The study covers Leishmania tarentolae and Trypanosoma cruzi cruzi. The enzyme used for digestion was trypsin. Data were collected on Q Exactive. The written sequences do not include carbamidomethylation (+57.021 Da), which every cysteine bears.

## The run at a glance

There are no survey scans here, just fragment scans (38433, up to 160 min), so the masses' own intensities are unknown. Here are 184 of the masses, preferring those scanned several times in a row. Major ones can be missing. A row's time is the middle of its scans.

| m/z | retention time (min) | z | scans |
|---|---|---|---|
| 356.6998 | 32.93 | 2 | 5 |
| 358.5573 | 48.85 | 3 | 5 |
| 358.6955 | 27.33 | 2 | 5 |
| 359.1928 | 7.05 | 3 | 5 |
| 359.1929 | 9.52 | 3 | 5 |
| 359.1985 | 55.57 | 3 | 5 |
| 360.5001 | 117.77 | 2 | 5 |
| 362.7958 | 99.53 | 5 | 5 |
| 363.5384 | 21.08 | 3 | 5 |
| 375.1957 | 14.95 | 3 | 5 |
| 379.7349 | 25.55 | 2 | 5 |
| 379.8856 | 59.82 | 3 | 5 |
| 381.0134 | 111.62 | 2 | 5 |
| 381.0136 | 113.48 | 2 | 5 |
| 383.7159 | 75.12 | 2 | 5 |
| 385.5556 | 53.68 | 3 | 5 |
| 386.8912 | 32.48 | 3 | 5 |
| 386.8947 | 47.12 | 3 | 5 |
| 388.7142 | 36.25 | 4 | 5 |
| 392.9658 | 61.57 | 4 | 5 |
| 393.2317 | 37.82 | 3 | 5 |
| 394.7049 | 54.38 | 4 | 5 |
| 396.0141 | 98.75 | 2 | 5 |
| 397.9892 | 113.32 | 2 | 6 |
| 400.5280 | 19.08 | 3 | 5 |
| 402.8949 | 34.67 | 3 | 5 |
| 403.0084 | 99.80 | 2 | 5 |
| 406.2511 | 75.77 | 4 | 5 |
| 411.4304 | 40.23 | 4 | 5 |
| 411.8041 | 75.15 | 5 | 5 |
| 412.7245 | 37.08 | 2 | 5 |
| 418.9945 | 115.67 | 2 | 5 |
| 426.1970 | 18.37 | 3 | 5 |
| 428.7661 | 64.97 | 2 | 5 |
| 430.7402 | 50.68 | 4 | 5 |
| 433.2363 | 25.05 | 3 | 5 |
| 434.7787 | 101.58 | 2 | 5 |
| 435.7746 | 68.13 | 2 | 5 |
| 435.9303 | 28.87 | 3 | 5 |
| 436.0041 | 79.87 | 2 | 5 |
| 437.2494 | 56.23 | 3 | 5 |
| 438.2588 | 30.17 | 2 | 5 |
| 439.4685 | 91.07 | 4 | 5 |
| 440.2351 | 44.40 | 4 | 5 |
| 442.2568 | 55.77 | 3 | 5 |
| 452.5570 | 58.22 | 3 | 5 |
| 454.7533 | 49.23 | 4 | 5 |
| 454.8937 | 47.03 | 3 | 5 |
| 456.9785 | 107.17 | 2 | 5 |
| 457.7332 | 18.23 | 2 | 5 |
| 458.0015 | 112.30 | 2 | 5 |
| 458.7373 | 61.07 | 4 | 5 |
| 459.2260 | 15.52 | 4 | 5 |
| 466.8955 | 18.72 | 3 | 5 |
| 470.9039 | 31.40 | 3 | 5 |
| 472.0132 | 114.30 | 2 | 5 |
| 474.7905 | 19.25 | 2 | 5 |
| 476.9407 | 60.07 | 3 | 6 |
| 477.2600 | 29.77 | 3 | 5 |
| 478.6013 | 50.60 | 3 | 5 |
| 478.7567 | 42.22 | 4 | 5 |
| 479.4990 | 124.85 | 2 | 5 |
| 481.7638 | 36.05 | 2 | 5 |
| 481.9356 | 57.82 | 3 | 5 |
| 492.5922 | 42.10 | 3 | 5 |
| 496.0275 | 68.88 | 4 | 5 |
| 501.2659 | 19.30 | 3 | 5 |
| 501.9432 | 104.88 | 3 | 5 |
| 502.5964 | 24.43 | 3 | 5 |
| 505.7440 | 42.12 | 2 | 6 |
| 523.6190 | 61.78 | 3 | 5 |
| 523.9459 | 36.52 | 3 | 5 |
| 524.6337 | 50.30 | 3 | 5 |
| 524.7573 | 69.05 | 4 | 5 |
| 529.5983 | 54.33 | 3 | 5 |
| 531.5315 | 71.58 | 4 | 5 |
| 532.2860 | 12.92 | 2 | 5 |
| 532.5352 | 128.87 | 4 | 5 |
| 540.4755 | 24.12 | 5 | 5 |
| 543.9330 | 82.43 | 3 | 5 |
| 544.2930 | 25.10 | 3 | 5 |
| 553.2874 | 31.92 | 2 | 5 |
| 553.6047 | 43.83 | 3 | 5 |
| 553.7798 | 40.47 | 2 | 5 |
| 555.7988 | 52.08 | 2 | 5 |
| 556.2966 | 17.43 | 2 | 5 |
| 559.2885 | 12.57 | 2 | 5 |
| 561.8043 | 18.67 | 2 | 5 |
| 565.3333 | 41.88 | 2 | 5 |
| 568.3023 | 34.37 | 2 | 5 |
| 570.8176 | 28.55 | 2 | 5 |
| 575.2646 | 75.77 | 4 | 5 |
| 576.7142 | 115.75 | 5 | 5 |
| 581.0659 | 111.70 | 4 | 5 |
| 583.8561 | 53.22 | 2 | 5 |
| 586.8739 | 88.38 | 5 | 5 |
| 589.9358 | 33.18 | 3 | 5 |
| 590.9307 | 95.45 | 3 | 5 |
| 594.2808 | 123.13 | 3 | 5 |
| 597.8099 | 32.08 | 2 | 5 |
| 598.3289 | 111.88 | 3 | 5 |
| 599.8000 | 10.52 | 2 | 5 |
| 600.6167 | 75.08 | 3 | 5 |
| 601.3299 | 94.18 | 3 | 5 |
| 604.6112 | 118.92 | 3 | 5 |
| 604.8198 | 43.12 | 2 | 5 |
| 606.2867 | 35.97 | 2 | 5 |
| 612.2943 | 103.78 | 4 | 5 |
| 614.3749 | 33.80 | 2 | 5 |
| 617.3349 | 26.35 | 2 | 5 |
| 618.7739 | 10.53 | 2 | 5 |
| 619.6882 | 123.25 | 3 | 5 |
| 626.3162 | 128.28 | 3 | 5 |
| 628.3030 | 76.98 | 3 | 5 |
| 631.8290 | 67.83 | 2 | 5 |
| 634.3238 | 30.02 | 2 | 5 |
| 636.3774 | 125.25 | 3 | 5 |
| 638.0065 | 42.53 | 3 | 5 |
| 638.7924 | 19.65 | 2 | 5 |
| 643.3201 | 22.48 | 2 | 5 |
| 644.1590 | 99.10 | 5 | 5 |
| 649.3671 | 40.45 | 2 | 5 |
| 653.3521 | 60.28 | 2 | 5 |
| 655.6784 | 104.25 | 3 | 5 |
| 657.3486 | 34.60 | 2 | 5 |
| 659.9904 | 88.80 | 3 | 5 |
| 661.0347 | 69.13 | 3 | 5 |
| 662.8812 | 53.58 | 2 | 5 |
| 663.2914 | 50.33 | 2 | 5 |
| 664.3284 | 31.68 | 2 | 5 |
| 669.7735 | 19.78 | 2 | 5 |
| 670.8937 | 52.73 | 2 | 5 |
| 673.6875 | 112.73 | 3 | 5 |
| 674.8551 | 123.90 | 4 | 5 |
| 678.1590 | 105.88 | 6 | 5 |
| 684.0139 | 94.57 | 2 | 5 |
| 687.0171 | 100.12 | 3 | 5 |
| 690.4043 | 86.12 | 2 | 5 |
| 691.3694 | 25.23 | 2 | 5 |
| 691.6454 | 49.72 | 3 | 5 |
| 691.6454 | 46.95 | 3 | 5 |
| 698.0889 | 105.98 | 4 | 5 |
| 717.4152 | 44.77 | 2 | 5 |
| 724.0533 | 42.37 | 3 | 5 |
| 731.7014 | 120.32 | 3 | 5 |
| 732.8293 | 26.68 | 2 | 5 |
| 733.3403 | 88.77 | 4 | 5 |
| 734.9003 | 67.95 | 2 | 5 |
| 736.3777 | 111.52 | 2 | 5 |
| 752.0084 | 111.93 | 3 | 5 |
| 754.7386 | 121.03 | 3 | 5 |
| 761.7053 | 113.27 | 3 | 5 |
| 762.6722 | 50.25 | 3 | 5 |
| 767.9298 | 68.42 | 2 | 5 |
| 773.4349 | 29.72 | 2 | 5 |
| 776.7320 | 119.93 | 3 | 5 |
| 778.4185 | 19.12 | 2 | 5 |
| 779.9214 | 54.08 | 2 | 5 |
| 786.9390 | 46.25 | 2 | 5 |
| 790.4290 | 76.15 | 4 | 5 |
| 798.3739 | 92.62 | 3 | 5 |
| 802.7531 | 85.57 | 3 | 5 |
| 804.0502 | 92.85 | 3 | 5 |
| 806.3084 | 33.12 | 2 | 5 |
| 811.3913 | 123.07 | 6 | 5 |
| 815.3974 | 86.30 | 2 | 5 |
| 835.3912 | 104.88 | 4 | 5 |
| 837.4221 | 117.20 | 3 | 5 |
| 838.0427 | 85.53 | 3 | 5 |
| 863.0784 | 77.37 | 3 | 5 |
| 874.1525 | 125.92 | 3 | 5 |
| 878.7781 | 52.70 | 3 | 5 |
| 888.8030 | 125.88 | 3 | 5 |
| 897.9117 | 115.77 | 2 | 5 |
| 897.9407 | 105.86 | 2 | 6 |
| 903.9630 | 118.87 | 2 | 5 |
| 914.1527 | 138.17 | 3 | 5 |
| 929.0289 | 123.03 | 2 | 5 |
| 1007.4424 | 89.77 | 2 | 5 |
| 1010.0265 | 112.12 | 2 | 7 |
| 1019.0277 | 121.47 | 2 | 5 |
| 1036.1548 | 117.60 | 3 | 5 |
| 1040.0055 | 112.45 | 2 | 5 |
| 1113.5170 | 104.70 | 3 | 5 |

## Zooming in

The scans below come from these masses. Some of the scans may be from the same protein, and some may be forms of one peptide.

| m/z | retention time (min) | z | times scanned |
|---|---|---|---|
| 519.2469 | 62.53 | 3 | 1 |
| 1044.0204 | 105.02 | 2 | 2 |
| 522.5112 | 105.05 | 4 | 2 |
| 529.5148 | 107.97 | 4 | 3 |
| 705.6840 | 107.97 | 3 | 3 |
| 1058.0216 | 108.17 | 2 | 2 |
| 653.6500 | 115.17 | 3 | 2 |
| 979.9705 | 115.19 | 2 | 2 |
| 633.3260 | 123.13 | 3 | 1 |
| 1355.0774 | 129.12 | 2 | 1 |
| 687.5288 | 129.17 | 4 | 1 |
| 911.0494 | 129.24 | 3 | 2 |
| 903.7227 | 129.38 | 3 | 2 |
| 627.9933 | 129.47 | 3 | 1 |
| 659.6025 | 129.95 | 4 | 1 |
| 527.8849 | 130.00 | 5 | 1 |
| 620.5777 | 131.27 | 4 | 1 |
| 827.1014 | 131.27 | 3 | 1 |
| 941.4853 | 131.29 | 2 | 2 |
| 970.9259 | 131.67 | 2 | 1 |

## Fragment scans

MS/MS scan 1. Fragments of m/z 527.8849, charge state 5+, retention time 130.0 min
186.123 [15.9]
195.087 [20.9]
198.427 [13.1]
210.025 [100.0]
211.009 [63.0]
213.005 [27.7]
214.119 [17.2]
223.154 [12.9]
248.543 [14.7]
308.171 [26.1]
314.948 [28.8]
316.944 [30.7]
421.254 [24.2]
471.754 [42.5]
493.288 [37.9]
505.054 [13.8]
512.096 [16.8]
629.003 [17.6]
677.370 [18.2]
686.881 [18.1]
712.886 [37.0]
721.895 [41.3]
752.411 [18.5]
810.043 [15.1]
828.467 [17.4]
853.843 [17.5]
Candidate: GHLLPSFPMNVASAIDGRAQELRR [very likely, 90%]
Source protein: Mitochondrial SSU ribosomal protein (ECC02_002768, A0A7J6YC73, Trypanosoma cruzi)
Peak identities:
m/z 493.29: y8^2
m/z 721.90: y13^2
m/z 828.47: y15^2
m/z 195.09: b2
m/z 308.17: b3
m/z 421.25: b4
m/z 752.41: b7
m/z 677.37: y12-H2O^2
m/z 712.89: y13-H2O^2

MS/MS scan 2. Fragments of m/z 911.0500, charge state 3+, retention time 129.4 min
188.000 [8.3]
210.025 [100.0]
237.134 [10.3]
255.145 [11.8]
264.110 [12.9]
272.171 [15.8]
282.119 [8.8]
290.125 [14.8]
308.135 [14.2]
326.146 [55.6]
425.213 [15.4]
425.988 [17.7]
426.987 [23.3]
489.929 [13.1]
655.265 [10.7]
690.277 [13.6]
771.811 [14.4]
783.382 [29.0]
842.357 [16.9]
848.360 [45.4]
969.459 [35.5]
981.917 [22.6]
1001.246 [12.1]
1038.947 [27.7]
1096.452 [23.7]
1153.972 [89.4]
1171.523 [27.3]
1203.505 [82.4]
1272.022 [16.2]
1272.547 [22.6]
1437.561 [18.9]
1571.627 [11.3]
Candidate: STHVDDNPSTFSSYSDWSYFNPR and a sodium ion in place of a proton (+21.982 Da), position not fixed by the fragments [toss-up, 40%]
Source protein: Mitochondrial SSU ribosomal protein (ECC02_002768, A0A7J6YC73, Trypanosoma cruzi), if the peptide is right
Peak identities:
m/z 272.17: y2
m/z 783.38: y6
m/z 969.46: y7
m/z 981.92: y16^2
m/z 1038.95: y17^2
m/z 1096.45: y18^2
m/z 1153.97: y19^2
m/z 1203.51: y20^2
m/z 1272.02: y21^2
m/z 326.15: b3
m/z 425.21: b4
m/z 655.27: b6
m/z 255.15: y2-NH3
m/z 308.14: b3-H2O
m/z 848.36: b8-H2O
m/z 237.13: HV internal

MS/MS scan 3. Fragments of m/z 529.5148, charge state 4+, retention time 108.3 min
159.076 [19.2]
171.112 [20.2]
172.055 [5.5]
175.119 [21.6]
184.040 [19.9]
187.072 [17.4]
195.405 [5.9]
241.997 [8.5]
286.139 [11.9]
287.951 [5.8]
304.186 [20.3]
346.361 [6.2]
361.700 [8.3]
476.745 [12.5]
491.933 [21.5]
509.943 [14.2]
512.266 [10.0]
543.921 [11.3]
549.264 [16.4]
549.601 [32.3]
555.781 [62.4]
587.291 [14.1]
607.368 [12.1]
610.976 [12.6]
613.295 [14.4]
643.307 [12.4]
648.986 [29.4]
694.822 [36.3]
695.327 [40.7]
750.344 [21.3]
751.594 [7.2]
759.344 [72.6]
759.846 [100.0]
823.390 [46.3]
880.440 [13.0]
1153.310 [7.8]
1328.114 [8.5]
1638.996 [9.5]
Candidate: GIDALKEYDSATEDIYRR [near certain, 99%]
Source protein: Mitochondrial SSU ribosomal protein (ECC02_002768, A0A7J6YC73, Trypanosoma cruzi)
Peak identities:
m/z 175.12: y1
m/z 607.37: y4
m/z 304.19: y4^2
m/z 361.70: y5^2
m/z 476.75: y7^2
m/z 512.27: y8^2
m/z 555.78: y9^2
m/z 613.30: y10^2
m/z 694.82: y11^2
m/z 759.34: y12^2
m/z 823.39: y13^2
m/z 549.26: y13^3
m/z 648.99: y16^3
m/z 171.11: b2
m/z 286.14: b3
m/z 750.34: y12-H2O^2
m/z 159.08: SA internal
m/z 187.07: DA internal
m/z 549.60: y13^3 iso1
m/z 695.33: y11^2 iso1
m/z 759.85: y12^2 iso1

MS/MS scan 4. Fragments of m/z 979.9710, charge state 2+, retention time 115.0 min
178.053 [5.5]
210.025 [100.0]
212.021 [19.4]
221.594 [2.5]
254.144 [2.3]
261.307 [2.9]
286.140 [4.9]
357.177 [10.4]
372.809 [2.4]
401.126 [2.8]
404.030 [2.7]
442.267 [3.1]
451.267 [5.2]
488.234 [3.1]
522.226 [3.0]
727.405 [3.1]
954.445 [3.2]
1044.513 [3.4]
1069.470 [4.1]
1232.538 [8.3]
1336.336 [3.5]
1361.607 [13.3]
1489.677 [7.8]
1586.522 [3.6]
Candidate: GIDALKEYDSATEDIYR [near certain, 99%]
Source protein: Mitochondrial SSU ribosomal protein (ECC02_002768, A0A7J6YC73, Trypanosoma cruzi)
Peak identities:
m/z 451.27: y3
m/z 954.45: y8
m/z 1069.47: y9
m/z 1232.54: y10
m/z 1361.61: y11
m/z 1489.68: y12
m/z 286.14: b3
m/z 357.18: b4
m/z 727.41: b7
m/z 442.27: ALKE internal

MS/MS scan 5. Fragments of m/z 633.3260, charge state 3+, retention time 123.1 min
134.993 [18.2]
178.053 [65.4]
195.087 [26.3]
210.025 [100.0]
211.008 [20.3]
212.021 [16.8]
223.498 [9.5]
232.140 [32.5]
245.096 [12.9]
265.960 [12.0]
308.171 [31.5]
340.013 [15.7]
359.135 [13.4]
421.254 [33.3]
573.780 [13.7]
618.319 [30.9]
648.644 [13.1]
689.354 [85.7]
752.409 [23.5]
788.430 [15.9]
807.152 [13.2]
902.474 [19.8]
Compared with scan 1, this peptide measures about 737.43 Da lighter. Shared peaks include that scan's b2, b3, b4 and b7.
Candidate: GHLLPSFPM[Oxidation]NVASAIDGR [near certain, 99%]
Source protein: Mitochondrial SSU ribosomal protein (ECC02_002768, A0A7J6YC73, Trypanosoma cruzi)
Peak identities:
m/z 232.14: y2
m/z 618.32: y6
m/z 689.35: y7
m/z 788.43: y8
m/z 902.47: y9
m/z 573.78: y11^2
m/z 195.09: b2
m/z 308.17: b3
m/z 421.25: b4
m/z 752.41: b7
m/z 245.10: PM[Oxidation] internal
m/z 359.14: PM[Oxidation]N internal

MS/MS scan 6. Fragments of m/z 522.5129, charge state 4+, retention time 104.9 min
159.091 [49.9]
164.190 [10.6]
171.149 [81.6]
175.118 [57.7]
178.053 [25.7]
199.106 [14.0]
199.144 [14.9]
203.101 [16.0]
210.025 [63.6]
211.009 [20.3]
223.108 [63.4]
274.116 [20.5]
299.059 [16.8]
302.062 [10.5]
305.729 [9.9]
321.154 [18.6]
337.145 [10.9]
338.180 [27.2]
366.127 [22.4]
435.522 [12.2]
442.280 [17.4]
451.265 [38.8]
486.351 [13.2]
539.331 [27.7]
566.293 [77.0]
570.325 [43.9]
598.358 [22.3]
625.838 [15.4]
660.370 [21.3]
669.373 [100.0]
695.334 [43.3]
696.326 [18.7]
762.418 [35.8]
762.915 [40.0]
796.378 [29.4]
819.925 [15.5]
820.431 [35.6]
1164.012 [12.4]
Candidate: KGIDALKEYDSATEDIYR [very likely, 90%]
Source protein: Mitochondrial SSU ribosomal protein (ECC02_002768, A0A7J6YC73, Trypanosoma cruzi)
Peak identities:
m/z 175.12: y1
m/z 338.18: y2
m/z 451.27: y3
m/z 566.29: y4
m/z 695.33: y5
m/z 796.38: y6
m/z 598.36: b6
m/z 321.15: y2-NH3
m/z 199.11: b4-NH3^2
m/z 366.13: YDS internal

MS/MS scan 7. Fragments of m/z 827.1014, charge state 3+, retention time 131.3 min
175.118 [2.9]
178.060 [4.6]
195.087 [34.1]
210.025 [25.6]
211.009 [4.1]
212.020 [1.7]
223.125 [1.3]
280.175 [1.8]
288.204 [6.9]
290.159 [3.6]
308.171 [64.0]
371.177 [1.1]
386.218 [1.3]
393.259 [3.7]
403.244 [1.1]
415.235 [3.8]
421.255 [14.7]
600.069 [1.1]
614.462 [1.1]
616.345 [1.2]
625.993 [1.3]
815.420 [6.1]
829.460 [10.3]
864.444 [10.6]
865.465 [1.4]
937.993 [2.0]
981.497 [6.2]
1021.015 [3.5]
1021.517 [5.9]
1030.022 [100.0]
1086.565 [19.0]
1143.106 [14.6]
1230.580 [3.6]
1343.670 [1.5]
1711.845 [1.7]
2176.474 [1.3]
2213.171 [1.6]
Relative to scan 1, this peptide measures about 156.11 Da lighter. Shared peaks include that scan's b2, b3 and b4. Moved by the same mass, divided by the ion's charge: scan 1's y8^2 to 415.24 (y7^2 here).
Candidate: GHLLPSFPMNVASAIDGRAQELR [very likely, 90%]
Source protein: Mitochondrial SSU ribosomal protein (ECC02_002768, A0A7J6YC73, Trypanosoma cruzi)
Peak identities:
m/z 175.12: y1
m/z 288.20: y2
m/z 616.35: y5
m/z 829.46: y7
m/z 415.24: y7^2
m/z 864.44: y16^2
m/z 981.50: y18^2
m/z 1030.02: y19^2
m/z 1086.57: y20^2
m/z 1143.11: y21^2
m/z 195.09: b2
m/z 308.17: b3
m/z 421.26: b4
m/z 1021.02: y19-H2O^2
m/z 1021.52: y19-NH3^2
m/z 290.16: b3-H2O
m/z 403.24: b4-H2O
m/z 280.18: a3
m/z 393.26: a4

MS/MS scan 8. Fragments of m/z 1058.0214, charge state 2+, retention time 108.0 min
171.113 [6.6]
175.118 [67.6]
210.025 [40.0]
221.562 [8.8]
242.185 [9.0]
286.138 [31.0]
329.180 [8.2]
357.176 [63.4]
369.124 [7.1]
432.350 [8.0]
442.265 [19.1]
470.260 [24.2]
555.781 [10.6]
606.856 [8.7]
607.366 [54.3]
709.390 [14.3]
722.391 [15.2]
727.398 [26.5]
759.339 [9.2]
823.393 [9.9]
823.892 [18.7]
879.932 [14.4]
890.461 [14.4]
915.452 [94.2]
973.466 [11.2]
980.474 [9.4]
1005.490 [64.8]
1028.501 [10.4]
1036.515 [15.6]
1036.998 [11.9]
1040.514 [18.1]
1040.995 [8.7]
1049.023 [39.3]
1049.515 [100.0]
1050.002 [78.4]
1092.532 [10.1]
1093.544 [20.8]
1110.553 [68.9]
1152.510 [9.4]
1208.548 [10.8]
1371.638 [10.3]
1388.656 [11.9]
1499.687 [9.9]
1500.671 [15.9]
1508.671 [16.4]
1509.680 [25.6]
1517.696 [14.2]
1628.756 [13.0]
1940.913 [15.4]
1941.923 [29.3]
The same neutral mass as scan 3, at another charge and at about the same time. Shared peaks include that scan's b2, b3, y1, y4, y9^2, y12^2 and y13^2.
Candidate: GIDALKEYDSATEDIYRR [near certain, 99%]
Source protein: Mitochondrial SSU ribosomal protein (ECC02_002768, A0A7J6YC73, Trypanosoma cruzi)
Peak identities:
m/z 175.12: y1
m/z 607.37: y4
m/z 722.39: y5
m/z 1110.55: y9
m/z 555.78: y9^2
m/z 1388.66: y11
m/z 1517.70: y12
m/z 759.34: y12^2
m/z 823.39: y13^2
m/z 879.93: y14^2
m/z 915.45: y15^2
m/z 171.11: b2
m/z 286.14: b3
m/z 357.18: b4
m/z 470.26: b5
m/z 727.40: b7
m/z 890.46: b8
m/z 1005.49: b9
m/z 1508.67: b14
m/z 1940.91: b17
m/z 1208.55: y10-NH3
m/z 1499.69: y12-H2O
m/z 1500.67: y12-NH3
m/z 1628.76: y13-NH3
m/z 709.39: b7-H2O
m/z 329.18: a4
m/z 442.27: a5
m/z 1049.02: precursor-H2O^2
m/z 1049.52: precursor-NH3^2
m/z 242.19: LK internal
m/z 823.89: y13^2 iso1
m/z 1509.68: b14 iso1
m/z 1941.92: b17 iso1

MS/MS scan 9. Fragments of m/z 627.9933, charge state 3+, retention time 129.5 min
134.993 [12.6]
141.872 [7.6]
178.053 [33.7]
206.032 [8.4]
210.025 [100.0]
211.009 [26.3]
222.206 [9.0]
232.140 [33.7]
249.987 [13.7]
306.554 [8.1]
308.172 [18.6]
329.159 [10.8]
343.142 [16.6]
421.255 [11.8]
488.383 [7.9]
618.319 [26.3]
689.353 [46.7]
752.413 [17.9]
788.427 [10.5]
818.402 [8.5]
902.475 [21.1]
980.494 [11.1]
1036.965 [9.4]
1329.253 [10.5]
Against scan 5, the neutral mass is about 16.00 Da lighter. Shared peaks include scan 5's b3, b4, b7, y2, y6, y7, y8 and y9.
Candidate: GHLLPSFPMNVASAIDGR [very likely, 90%]
Source protein: Mitochondrial SSU ribosomal protein (ECC02_002768, A0A7J6YC73, Trypanosoma cruzi)
Peak identities:
m/z 232.14: y2
m/z 618.32: y6
m/z 689.35: y7
m/z 788.43: y8
m/z 902.48: y9
m/z 308.17: b3
m/z 421.26: b4
m/z 752.41: b7
m/z 980.49: b9
m/z 329.16: y3-H2O
m/z 343.14: PMN internal

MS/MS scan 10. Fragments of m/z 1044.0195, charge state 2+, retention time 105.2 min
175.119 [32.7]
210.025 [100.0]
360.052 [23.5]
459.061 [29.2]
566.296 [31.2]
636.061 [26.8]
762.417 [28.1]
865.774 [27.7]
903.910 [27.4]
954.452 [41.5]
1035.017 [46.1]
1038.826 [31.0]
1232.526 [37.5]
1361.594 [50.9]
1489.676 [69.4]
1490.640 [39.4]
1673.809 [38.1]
Against scan 4, this peptide measures about 128.10 Da heavier. The peaks in common include scan 4's y8, y10, y11 and y12.
Candidate: KGIDALKEYDSATEDIYR [very likely, 90%]
Source protein: Mitochondrial SSU ribosomal protein (ECC02_002768, A0A7J6YC73, Trypanosoma cruzi)
Peak identities:
m/z 175.12: y1
m/z 566.30: y4
m/z 954.45: y8
m/z 1232.53: y10
m/z 1361.59: y11
m/z 1489.68: y12
m/z 1673.81: y14
m/z 1035.02: precursor-H2O^2

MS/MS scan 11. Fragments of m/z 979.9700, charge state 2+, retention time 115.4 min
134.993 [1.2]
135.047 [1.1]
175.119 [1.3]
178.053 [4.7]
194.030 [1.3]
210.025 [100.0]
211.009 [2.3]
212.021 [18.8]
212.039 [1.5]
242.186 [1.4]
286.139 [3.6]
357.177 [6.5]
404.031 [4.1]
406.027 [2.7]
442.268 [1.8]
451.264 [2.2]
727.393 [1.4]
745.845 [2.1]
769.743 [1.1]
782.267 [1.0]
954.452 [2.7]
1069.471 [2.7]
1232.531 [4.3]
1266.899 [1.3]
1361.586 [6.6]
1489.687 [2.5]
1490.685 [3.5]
The same precursor as scan 4 and at about the same time. Shared peaks include that scan's b4, b7, y3, y8, y9, y10, y11 and y12.
Candidate: GIDALKEYDSATEDIYR [near certain, 99%]
Source protein: Mitochondrial SSU ribosomal protein (ECC02_002768, A0A7J6YC73, Trypanosoma cruzi)
Peak identities:
m/z 175.12: y1
m/z 451.26: y3
m/z 954.45: y8
m/z 1069.47: y9
m/z 1232.53: y10
m/z 1361.59: y11
m/z 1489.69: y12
m/z 286.14: b3
m/z 357.18: b4
m/z 727.39: b7
m/z 1490.69: b14-H2O
m/z 745.85: b14-H2O^2
m/z 442.27: ALKE internal

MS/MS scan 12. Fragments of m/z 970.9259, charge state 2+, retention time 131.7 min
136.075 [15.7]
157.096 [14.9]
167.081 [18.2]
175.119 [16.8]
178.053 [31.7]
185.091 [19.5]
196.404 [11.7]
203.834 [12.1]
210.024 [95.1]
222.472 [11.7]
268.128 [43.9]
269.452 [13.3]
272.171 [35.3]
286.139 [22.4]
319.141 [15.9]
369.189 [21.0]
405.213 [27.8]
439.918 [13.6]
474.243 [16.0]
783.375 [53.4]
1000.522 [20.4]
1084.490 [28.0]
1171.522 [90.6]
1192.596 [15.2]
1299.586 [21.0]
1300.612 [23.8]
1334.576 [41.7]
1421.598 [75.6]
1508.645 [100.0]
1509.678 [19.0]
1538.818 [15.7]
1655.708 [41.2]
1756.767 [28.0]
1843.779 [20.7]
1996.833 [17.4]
Candidate: PSTFSSYSDWSYFNPR [near certain, 99%]
Source protein: Mitochondrial SSU ribosomal protein (ECC02_002768, A0A7J6YC73, Trypanosoma cruzi)
Peak identities:
m/z 175.12: y1
m/z 272.17: y2
m/z 783.38: y6
m/z 1084.49: y8
m/z 1171.52: y9
m/z 1334.58: y10
m/z 1421.60: y11
m/z 1508.65: y12
m/z 1655.71: y13
m/z 1756.77: y14
m/z 1843.78: y15
m/z 185.09: b2
m/z 286.14: b3
m/z 369.19: y3-NH3
m/z 167.08: b2-H2O
m/z 268.13: b3-H2O
m/z 157.10: a2
m/z 136.08: imm Y

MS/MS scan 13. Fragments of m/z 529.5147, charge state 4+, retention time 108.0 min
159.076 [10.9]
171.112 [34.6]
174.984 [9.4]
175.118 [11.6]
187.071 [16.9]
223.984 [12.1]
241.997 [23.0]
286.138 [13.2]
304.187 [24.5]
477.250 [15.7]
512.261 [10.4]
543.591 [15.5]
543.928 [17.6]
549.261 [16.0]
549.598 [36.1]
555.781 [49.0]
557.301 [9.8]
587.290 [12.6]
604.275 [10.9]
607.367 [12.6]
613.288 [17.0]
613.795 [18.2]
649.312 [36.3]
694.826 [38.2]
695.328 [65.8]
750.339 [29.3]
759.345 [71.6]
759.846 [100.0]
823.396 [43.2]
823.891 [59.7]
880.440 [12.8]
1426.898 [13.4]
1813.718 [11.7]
The same precursor as scan 3 and at about the same time. The peaks in common include scan 3's y4^2, y8^2, y9^2, y10^2, y11^2, y12^2, y13^2 and y13^3.
Candidate: GIDALKEYDSATEDIYRR [near certain, 99%]
Source protein: Mitochondrial SSU ribosomal protein (ECC02_002768, A0A7J6YC73, Trypanosoma cruzi)
Peak identities:
m/z 175.12: y1
m/z 607.37: y4
m/z 304.19: y4^2
m/z 512.26: y8^2
m/z 555.78: y9^2
m/z 613.29: y10^2
m/z 694.83: y11^2
m/z 759.35: y12^2
m/z 823.40: y13^2
m/z 549.26: y13^3
m/z 171.11: b2
m/z 286.14: b3
m/z 477.25: y3-NH3
m/z 750.34: y12-H2O^2
m/z 159.08: SA internal
m/z 187.07: DA internal
m/z 613.80: y10^2 iso1
m/z 759.85: y12^2 iso1
m/z 823.89: y13^2 iso1

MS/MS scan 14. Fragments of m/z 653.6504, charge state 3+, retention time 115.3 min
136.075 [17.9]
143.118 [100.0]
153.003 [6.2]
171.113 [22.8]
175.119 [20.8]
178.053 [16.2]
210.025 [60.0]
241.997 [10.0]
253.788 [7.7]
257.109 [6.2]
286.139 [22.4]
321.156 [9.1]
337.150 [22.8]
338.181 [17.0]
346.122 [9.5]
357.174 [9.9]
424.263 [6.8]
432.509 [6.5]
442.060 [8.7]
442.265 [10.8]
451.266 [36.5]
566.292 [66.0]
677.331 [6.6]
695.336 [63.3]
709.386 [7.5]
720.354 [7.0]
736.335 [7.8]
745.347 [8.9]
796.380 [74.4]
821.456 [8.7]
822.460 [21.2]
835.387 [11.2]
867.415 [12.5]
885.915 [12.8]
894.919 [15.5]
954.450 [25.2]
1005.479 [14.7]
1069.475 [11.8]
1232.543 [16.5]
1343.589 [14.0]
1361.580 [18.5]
The same neutral mass as scan 4, at another charge and at about the same time. The peaks in common include scan 4's b3, b4, y3, y8, y9, y10 and y11.
Candidate: GIDALKEYDSATEDIYR [near certain, 99%]
Source protein: Mitochondrial SSU ribosomal protein (ECC02_002768, A0A7J6YC73, Trypanosoma cruzi)
Peak identities:
m/z 175.12: y1
m/z 338.18: y2
m/z 451.27: y3
m/z 566.29: y4
m/z 695.34: y5
m/z 796.38: y6
m/z 867.42: y7
m/z 954.45: y8
m/z 1069.48: y9
m/z 1232.54: y10
m/z 1361.58: y11
m/z 745.35: y12^2
m/z 894.92: y15^2
m/z 171.11: b2
m/z 286.14: b3
m/z 357.17: b4
m/z 1005.48: b9
m/z 321.16: y2-NH3
m/z 677.33: y5-H2O
m/z 1343.59: y11-H2O
m/z 736.34: y12-H2O^2
m/z 885.92: y15-H2O^2
m/z 709.39: b7-H2O
m/z 143.12: a2
m/z 346.12: TED internal
m/z 442.27: ALKE internal
m/z 136.08: imm Y

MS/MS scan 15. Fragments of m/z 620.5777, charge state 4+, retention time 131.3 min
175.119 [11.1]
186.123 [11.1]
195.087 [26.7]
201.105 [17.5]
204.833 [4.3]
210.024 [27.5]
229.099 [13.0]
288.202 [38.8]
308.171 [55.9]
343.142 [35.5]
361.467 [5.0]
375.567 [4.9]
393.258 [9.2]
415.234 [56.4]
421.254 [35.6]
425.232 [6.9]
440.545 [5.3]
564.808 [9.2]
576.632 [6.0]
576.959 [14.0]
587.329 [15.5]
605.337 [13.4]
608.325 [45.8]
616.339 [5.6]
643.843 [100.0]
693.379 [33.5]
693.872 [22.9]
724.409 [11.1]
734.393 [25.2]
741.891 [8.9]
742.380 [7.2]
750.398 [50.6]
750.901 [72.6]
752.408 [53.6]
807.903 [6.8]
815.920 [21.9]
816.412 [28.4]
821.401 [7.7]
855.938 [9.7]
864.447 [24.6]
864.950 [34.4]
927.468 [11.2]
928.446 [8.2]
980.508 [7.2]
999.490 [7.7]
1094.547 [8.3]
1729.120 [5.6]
Same neutral mass as scan 7, at another charge and at about the same time. Shared peaks include that scan's b2, b3, b4, y1, y2, y5, y7^2 and y16^2.
Candidate: GHLLPSFPMNVASAIDGRAQELR [near certain, 99%]
Source protein: Mitochondrial SSU ribosomal protein (ECC02_002768, A0A7J6YC73, Trypanosoma cruzi)
Peak identities:
m/z 175.12: y1
m/z 288.20: y2
m/z 616.34: y5
m/z 415.23: y7^2
m/z 564.81: y10^2
m/z 608.33: y11^2
m/z 643.84: y12^2
m/z 693.38: y13^2
m/z 750.40: y14^2
m/z 815.92: y15^2
m/z 864.45: y16^2
m/z 576.63: y16^3
m/z 195.09: b2
m/z 308.17: b3
m/z 421.25: b4
m/z 605.34: b6
m/z 752.41: b7
m/z 425.23: b8^2
m/z 980.51: b9
m/z 1094.55: b10
m/z 927.47: y8-NH3
m/z 741.89: y14-NH3^2
m/z 855.94: y16-NH3^2
m/z 587.33: b6-H2O
m/z 734.39: b7-H2O
m/z 393.26: a4
m/z 724.41: a7
m/z 201.11: PM-CO internal
m/z 229.10: PM internal
m/z 343.14: PMN internal
m/z 750.90: y14^2 iso1
m/z 864.95: y16^2 iso1

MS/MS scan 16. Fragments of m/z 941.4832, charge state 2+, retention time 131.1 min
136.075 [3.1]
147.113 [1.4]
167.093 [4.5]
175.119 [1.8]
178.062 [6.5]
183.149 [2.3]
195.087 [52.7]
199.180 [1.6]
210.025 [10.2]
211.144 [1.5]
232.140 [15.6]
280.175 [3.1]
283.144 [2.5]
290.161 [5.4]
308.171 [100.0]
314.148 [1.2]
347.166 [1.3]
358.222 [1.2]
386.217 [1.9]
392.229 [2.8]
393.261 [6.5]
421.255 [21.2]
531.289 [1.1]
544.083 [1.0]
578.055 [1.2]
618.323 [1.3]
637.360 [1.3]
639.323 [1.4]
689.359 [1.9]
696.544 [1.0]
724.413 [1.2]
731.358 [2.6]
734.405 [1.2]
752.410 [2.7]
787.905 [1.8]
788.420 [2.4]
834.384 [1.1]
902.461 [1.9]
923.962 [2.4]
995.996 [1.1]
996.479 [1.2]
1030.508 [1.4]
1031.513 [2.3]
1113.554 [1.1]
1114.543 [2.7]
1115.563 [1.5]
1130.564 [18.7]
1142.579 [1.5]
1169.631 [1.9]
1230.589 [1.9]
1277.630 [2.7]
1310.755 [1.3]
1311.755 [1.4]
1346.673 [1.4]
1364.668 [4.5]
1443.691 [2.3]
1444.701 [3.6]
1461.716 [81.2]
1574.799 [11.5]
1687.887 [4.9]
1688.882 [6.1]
Same neutral mass as scan 9, at another charge, but 2 min later. Recurring here: that scan's b3, b4, b7, y2, y6, y7, y8 and y9.
Candidate: GHLLPSFPMNVASAIDGR [near certain, 99%]
Source protein: Mitochondrial SSU ribosomal protein (ECC02_002768, A0A7J6YC73, Trypanosoma cruzi)
Peak identities:
m/z 175.12: y1
m/z 232.14: y2
m/z 347.17: y3
m/z 531.29: y5
m/z 618.32: y6
m/z 689.36: y7
m/z 788.42: y8
m/z 902.46: y9
m/z 1130.56: y11
m/z 1277.63: y12
m/z 639.32: y12^2
m/z 1364.67: y13
m/z 1461.72: y14
m/z 731.36: y14^2
m/z 1574.80: y15
m/z 787.91: y15^2
m/z 1687.89: y16
m/z 195.09: b2
m/z 308.17: b3
m/z 421.26: b4
m/z 752.41: b7
m/z 1443.69: y14-H2O
m/z 1444.70: y14-NH3
m/z 290.16: b3-H2O
m/z 734.41: b7-H2O
m/z 167.09: a2
m/z 280.18: a3
m/z 393.26: a4
m/z 724.41: a7
m/z 183.15: LP-CO internal
m/z 211.14: LP internal
m/z 1688.88: y16 iso1

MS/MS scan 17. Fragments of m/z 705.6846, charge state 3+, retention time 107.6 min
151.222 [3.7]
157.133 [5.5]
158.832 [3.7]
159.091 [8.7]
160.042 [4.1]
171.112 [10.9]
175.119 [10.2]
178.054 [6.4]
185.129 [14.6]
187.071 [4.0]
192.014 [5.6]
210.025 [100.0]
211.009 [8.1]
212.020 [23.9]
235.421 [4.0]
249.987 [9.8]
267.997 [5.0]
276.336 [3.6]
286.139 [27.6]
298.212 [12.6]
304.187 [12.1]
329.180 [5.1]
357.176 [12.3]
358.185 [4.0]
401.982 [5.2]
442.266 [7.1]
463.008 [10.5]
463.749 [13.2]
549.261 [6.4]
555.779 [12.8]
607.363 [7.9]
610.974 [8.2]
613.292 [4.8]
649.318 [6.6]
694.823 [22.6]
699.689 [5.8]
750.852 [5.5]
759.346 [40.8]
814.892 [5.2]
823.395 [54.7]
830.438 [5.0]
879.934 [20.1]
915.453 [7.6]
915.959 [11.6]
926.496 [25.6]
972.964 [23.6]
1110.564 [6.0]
Same neutral mass as scan 3, in a different charge state. Recurring here: that scan's y1, y4, y4^2, y9^2, y10^2, y11^2, y12^2 and y13^2.
Candidate: GIDALKEYDSATEDIYRR [near certain, 99%]
Source protein: Mitochondrial SSU ribosomal protein (ECC02_002768, A0A7J6YC73, Trypanosoma cruzi)
Peak identities:
m/z 175.12: y1
m/z 607.36: y4
m/z 304.19: y4^2
m/z 555.78: y9^2
m/z 613.29: y10^2
m/z 694.82: y11^2
m/z 759.35: y12^2
m/z 823.40: y13^2
m/z 879.93: y14^2
m/z 915.45: y15^2
m/z 972.96: y16^2
m/z 171.11: b2
m/z 286.14: b3
m/z 357.18: b4
m/z 329.18: a4
m/z 157.13: AL-CO internal
m/z 185.13: AL internal
m/z 187.07: DA internal
m/z 442.27: ALKE internal
m/z 915.96: y15^2 iso1

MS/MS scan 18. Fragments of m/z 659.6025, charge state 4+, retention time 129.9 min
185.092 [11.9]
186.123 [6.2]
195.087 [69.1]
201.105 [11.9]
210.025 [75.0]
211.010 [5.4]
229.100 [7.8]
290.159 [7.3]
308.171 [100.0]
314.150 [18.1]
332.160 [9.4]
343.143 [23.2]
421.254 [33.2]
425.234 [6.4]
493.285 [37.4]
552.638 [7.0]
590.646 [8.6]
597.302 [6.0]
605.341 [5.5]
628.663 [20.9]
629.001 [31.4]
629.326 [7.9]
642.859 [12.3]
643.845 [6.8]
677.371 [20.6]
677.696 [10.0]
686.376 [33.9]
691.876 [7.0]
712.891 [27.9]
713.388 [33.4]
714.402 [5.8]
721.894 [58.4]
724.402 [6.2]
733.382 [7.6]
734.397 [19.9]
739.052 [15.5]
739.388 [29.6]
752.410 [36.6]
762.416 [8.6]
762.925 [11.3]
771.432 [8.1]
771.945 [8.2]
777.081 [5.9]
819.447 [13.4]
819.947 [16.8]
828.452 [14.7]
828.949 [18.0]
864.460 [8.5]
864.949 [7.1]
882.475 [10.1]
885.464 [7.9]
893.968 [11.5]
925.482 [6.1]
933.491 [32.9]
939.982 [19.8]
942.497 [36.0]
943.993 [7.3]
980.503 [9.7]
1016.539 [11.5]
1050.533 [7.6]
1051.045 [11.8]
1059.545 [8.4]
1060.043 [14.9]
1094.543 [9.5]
Same neutral mass as scan 1, at another charge and at about the same time. Recurring here: that scan's b2, b3, b4, b7, y8^2, y13^2 and y15^2.
Candidate: GHLLPSFPMNVASAIDGRAQELRR [near certain, 99%]
Source protein: Mitochondrial SSU ribosomal protein (ECC02_002768, A0A7J6YC73, Trypanosoma cruzi)
Peak identities:
m/z 493.29: y8^2
m/z 642.86: y11^2
m/z 686.38: y12^2
m/z 721.89: y13^2
m/z 771.43: y14^2
m/z 828.45: y15^2
m/z 552.64: y15^3
m/z 893.97: y16^2
m/z 942.50: y17^2
m/z 628.66: y17^3
m/z 677.70: y18^3
m/z 1059.55: y19^2
m/z 739.05: y20^3
m/z 195.09: b2
m/z 308.17: b3
m/z 421.25: b4
m/z 605.34: b6
m/z 752.41: b7
m/z 425.23: b8^2
m/z 980.50: b9
m/z 1094.54: b10
m/z 597.30: b11^2
m/z 677.37: y12-H2O^2
m/z 712.89: y13-H2O^2
m/z 713.39: y13-NH3^2
m/z 762.42: y14-H2O^2
m/z 819.45: y15-H2O^2
m/z 885.46: y16-NH3^2
m/z 933.49: y17-H2O^2
m/z 1050.53: y19-H2O^2
m/z 1051.05: y19-NH3^2
m/z 290.16: b3-H2O
m/z 734.40: b7-H2O
m/z 185.09: PS internal
m/z 201.11: PM-CO internal
m/z 229.10: PM internal
m/z 314.15: PSF-H2O internal
m/z 332.16: PSF internal
m/z 343.14: PMN internal
m/z 629.00: y17^3 iso1
m/z 739.39: y20^3 iso1
m/z 819.95: y15-H2O^2 iso1
m/z 828.95: y15^2 iso1
m/z 1060.04: y19^2 iso1

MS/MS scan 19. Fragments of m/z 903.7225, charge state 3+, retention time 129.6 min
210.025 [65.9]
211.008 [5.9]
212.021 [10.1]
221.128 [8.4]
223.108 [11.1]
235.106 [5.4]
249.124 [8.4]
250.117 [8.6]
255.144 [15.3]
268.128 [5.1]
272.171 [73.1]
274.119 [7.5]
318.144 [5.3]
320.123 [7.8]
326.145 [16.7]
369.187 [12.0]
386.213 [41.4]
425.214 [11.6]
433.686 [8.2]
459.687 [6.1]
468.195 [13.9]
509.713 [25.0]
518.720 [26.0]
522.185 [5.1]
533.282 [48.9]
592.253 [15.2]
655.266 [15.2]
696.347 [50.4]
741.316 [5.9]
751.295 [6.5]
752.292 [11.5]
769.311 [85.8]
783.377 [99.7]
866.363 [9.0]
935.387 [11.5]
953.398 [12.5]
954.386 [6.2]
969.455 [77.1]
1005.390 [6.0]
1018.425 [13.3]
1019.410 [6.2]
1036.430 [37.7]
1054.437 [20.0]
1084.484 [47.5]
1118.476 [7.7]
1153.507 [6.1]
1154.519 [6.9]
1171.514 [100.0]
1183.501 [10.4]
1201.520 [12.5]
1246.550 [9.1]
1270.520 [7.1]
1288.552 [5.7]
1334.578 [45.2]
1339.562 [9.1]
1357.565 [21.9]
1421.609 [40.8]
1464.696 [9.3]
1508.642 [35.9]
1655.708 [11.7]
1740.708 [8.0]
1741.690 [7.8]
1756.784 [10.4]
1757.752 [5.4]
Against scan 12, this peptide measures about 768.31 Da heavier. Shared peaks include scan 12's y2, y6, y8, y9, y10, y11, y12 and y13. Moved by the same mass: scan 12's b2 to 953.40 (b9 here), b3 to 1054.44 (b10 here).
Candidate: STHVDDNPSTFSSYSDWSYFNPR [near certain, 99%]
Source protein: Mitochondrial SSU ribosomal protein (ECC02_002768, A0A7J6YC73, Trypanosoma cruzi)
Peak identities:
m/z 272.17: y2
m/z 386.21: y3
m/z 533.28: y4
m/z 696.35: y5
m/z 783.38: y6
m/z 969.46: y7
m/z 1084.48: y8
m/z 1171.51: y9
m/z 1334.58: y10
m/z 1421.61: y11
m/z 1508.64: y12
m/z 1655.71: y13
m/z 326.15: b3
m/z 425.21: b4
m/z 655.27: b6
m/z 769.31: b7
m/z 866.36: b8
m/z 433.69: b8^2
m/z 953.40: b9
m/z 1054.44: b10
m/z 1201.52: b11
m/z 1288.55: b12
m/z 1740.71: b16
m/z 255.14: y2-NH3
m/z 369.19: y3-NH3
m/z 1153.51: y9-H2O
m/z 751.30: b7-H2O
m/z 935.39: b9-H2O
m/z 468.20: b9-H2O^2
m/z 1036.43: b10-H2O
m/z 518.72: b10-H2O^2
m/z 1183.50: b11-H2O
m/z 592.25: b11-H2O^2
m/z 1270.52: b12-H2O
m/z 1357.57: b13-H2O
m/z 741.32: a7
m/z 221.13: TF-CO internal
m/z 235.11: FS internal
m/z 249.12: TF internal
m/z 274.12: WS internal
m/z 1154.52: y9-H2O iso1

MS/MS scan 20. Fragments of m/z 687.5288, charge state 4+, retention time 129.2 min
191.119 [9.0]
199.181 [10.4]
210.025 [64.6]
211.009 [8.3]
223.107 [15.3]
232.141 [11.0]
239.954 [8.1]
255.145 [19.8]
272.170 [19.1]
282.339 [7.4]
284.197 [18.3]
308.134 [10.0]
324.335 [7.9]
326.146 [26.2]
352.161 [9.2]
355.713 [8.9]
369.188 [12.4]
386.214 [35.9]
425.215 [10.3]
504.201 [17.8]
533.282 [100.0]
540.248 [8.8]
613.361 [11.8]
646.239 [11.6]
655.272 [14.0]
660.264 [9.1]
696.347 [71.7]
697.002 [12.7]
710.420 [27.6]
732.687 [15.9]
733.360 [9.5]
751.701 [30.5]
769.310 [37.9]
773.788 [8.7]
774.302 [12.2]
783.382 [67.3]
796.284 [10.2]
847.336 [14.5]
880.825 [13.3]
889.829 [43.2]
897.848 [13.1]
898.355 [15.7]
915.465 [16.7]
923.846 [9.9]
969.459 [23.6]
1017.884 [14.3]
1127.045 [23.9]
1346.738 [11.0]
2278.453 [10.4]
Compared with scan 19, the neutral mass is about 37.94 Da heavier. The peaks in common include scan 19's b6, b7, y2, y3, y4, y5, y6 and y7.
Candidate: STHVDDNPSTFSSYSDWSYFNPR, carrying a calcium ion in place of two protons (+37.947 Da) at an undetermined site [very likely, 90%]
Source protein: Mitochondrial SSU ribosomal protein (ECC02_002768, A0A7J6YC73, Trypanosoma cruzi)
Peak identities:
m/z 272.17: y2
m/z 386.21: y3
m/z 533.28: y4
m/z 696.35: y5
m/z 783.38: y6
m/z 969.46: y7
m/z 773.79: y12^2
m/z 847.34: y13^2
m/z 897.85: y14^2
m/z 326.15: b3
m/z 425.22: b4
m/z 540.25: b5
m/z 655.27: b6
m/z 769.31: b7
m/z 889.83: b16^2
m/z 255.15: y2-NH3
m/z 369.19: y3-NH3
m/z 308.13: b3-H2O
m/z 880.83: b16-H2O^2
m/z 1017.88: b18-NH3^2
m/z 352.16: HVD internal
m/z 898.36: y14^2 iso1

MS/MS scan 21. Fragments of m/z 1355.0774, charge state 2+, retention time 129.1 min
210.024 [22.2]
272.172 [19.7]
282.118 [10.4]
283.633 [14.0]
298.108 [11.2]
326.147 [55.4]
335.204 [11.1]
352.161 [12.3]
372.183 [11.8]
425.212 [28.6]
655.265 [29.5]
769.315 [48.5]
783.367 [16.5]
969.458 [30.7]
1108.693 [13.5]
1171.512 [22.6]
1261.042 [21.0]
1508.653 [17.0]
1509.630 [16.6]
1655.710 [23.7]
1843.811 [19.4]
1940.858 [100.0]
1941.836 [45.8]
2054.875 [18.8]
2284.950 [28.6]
Same neutral mass as scan 19, in a different charge state and at about the same time. Shared peaks include that scan's b6, b7, y2, y6, y7, y9, y12 and y13.
Candidate: STHVDDNPSTFSSYSDWSYFNPR [near certain, 99%]
Source protein: Mitochondrial SSU ribosomal protein (ECC02_002768, A0A7J6YC73, Trypanosoma cruzi)
Peak identities:
m/z 272.17: y2
m/z 783.37: y6
m/z 969.46: y7
m/z 1171.51: y9
m/z 1508.65: y12
m/z 1655.71: y13
m/z 1843.81: y15
m/z 1940.86: y16
m/z 2054.88: y17
m/z 2284.95: y19
m/z 1261.04: y21^2
m/z 326.15: b3
m/z 425.21: b4
m/z 655.27: b6
m/z 769.32: b7
m/z 352.16: HVD internal

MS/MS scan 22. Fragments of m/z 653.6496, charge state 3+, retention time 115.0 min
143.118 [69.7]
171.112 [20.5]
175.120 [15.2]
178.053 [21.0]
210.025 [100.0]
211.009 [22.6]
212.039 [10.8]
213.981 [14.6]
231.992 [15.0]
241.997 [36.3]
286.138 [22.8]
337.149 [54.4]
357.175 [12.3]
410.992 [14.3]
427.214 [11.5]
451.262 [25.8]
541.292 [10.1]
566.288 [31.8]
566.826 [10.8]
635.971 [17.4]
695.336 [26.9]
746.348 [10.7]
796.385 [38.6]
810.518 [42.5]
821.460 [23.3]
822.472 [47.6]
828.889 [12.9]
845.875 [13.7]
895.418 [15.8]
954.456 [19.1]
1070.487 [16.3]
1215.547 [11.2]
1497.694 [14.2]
The same neutral mass as scan 4, at another charge and at about the same time. Shared peaks include scan 4's b3, b4, y3 and y8.
Candidate: GIDALKEYDSATEDIYR [near certain, 99%]
Source protein: Mitochondrial SSU ribosomal protein (ECC02_002768, A0A7J6YC73, Trypanosoma cruzi)
Peak identities:
m/z 175.12: y1
m/z 451.26: y3
m/z 566.29: y4
m/z 695.34: y5
m/z 796.39: y6
m/z 954.46: y8
m/z 171.11: b2
m/z 286.14: b3
m/z 357.18: b4
m/z 828.89: y14-NH3^2
m/z 143.12: a2

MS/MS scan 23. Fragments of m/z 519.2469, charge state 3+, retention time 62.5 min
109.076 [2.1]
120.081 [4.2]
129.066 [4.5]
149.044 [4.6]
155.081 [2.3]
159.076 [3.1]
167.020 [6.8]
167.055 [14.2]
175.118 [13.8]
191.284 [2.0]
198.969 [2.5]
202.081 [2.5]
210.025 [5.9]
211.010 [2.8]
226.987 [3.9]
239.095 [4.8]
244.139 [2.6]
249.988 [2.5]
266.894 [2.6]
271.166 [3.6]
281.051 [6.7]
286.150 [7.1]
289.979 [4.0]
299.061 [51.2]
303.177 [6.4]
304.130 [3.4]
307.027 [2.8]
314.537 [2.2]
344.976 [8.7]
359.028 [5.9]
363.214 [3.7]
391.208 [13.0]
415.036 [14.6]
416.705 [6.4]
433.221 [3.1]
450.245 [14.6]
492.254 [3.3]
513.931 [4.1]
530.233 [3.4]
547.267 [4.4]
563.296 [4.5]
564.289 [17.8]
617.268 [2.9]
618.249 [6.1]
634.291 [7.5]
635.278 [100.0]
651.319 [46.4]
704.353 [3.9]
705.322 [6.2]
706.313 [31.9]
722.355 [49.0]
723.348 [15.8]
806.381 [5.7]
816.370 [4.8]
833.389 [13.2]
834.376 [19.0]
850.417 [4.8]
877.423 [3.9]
Candidate: RSFEDAQASNFQR [near certain, 99%]
Source protein: Mitochondrial SSU ribosomal protein (ECC02_002768, A0A7J6YC73, Trypanosoma cruzi)
Peak identities:
m/z 175.12: y1
m/z 303.18: y2
m/z 450.25: y3
m/z 564.29: y4
m/z 651.32: y5
m/z 722.36: y6
m/z 850.42: y7
m/z 244.14: b2
m/z 391.21: b3
m/z 635.28: b5
m/z 706.31: b6
m/z 834.38: b7
m/z 286.15: y2-NH3
m/z 433.22: y3-NH3
m/z 634.29: y5-NH3
m/z 705.32: y6-NH3
m/z 833.39: y7-NH3
m/z 416.71: y7-H2O^2
m/z 617.27: b5-H2O
m/z 618.25: b5-NH3
m/z 363.21: a3
m/z 806.38: a7
m/z 159.08: AS internal
m/z 202.08: SN internal
m/z 120.08: imm F

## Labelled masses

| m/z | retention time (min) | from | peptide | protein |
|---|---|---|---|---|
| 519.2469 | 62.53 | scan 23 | RSFEDAQASNFQR | Mitochondrial SSU ribosomal protein (A0A7J6YC73) |
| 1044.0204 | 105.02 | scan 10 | KGIDALKEYDSATEDIYR | Mitochondrial SSU ribosomal protein (A0A7J6YC73) |
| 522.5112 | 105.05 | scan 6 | KGIDALKEYDSATEDIYR | Mitochondrial SSU ribosomal protein (A0A7J6YC73) |
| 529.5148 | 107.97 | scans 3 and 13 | GIDALKEYDSATEDIYRR | Mitochondrial SSU ribosomal protein (A0A7J6YC73) |
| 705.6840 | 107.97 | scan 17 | GIDALKEYDSATEDIYRR | Mitochondrial SSU ribosomal protein (A0A7J6YC73) |
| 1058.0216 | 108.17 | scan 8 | GIDALKEYDSATEDIYRR | Mitochondrial SSU ribosomal protein (A0A7J6YC73) |
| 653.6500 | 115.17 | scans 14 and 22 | GIDALKEYDSATEDIYR | Mitochondrial SSU ribosomal protein (A0A7J6YC73) |
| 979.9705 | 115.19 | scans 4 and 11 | GIDALKEYDSATEDIYR | Mitochondrial SSU ribosomal protein (A0A7J6YC73) |
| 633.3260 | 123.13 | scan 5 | GHLLPSFPM[Oxidation]NVASAIDGR | Mitochondrial SSU ribosomal protein (A0A7J6YC73) |
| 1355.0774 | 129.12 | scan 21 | STHVDDNPSTFSSYSDWSYFNPR | Mitochondrial SSU ribosomal protein (A0A7J6YC73) |
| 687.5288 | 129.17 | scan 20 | STHVDDNPSTFSSYSDWSYFNPR plus a calcium ion in place of two protons (+37.947 Da), site not determined | Mitochondrial SSU ribosomal protein (A0A7J6YC73) |
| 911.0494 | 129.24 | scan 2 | STHVDDNPSTFSSYSDWSYFNPR + a sodium ion in place of a proton (+21.982 Da) (site open) (only a guess) | Mitochondrial SSU ribosomal protein (A0A7J6YC73), if the peptide is right |
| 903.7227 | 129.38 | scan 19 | STHVDDNPSTFSSYSDWSYFNPR | Mitochondrial SSU ribosomal protein (A0A7J6YC73) |
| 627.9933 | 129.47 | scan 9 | GHLLPSFPMNVASAIDGR | Mitochondrial SSU ribosomal protein (A0A7J6YC73) |
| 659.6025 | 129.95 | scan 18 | GHLLPSFPMNVASAIDGRAQELRR | Mitochondrial SSU ribosomal protein (A0A7J6YC73) |
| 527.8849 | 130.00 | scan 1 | GHLLPSFPMNVASAIDGRAQELRR | Mitochondrial SSU ribosomal protein (A0A7J6YC73) |
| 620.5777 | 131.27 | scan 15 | GHLLPSFPMNVASAIDGRAQELR | Mitochondrial SSU ribosomal protein (A0A7J6YC73) |
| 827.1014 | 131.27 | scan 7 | GHLLPSFPMNVASAIDGRAQELR | Mitochondrial SSU ribosomal protein (A0A7J6YC73) |
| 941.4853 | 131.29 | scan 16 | GHLLPSFPMNVASAIDGR | Mitochondrial SSU ribosomal protein (A0A7J6YC73) |
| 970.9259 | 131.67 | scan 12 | PSTFSSYSDWSYFNPR | Mitochondrial SSU ribosomal protein (A0A7J6YC73) |

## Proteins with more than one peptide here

- Scans 1, 3, 4, 5, 6, 7, 8, 9, 10, 11, 12, 13, 14, 15, 16, 17, 18, 19, 20, 21, 22 and 23: 9 peptides of Mitochondrial SSU ribosomal protein (ECC02_002768, A0A7J6YC73, Trypanosoma cruzi). These scans cover residues 440-463, 482-504 and 517-547 of its 714 residues. Scan 2 may belong here too.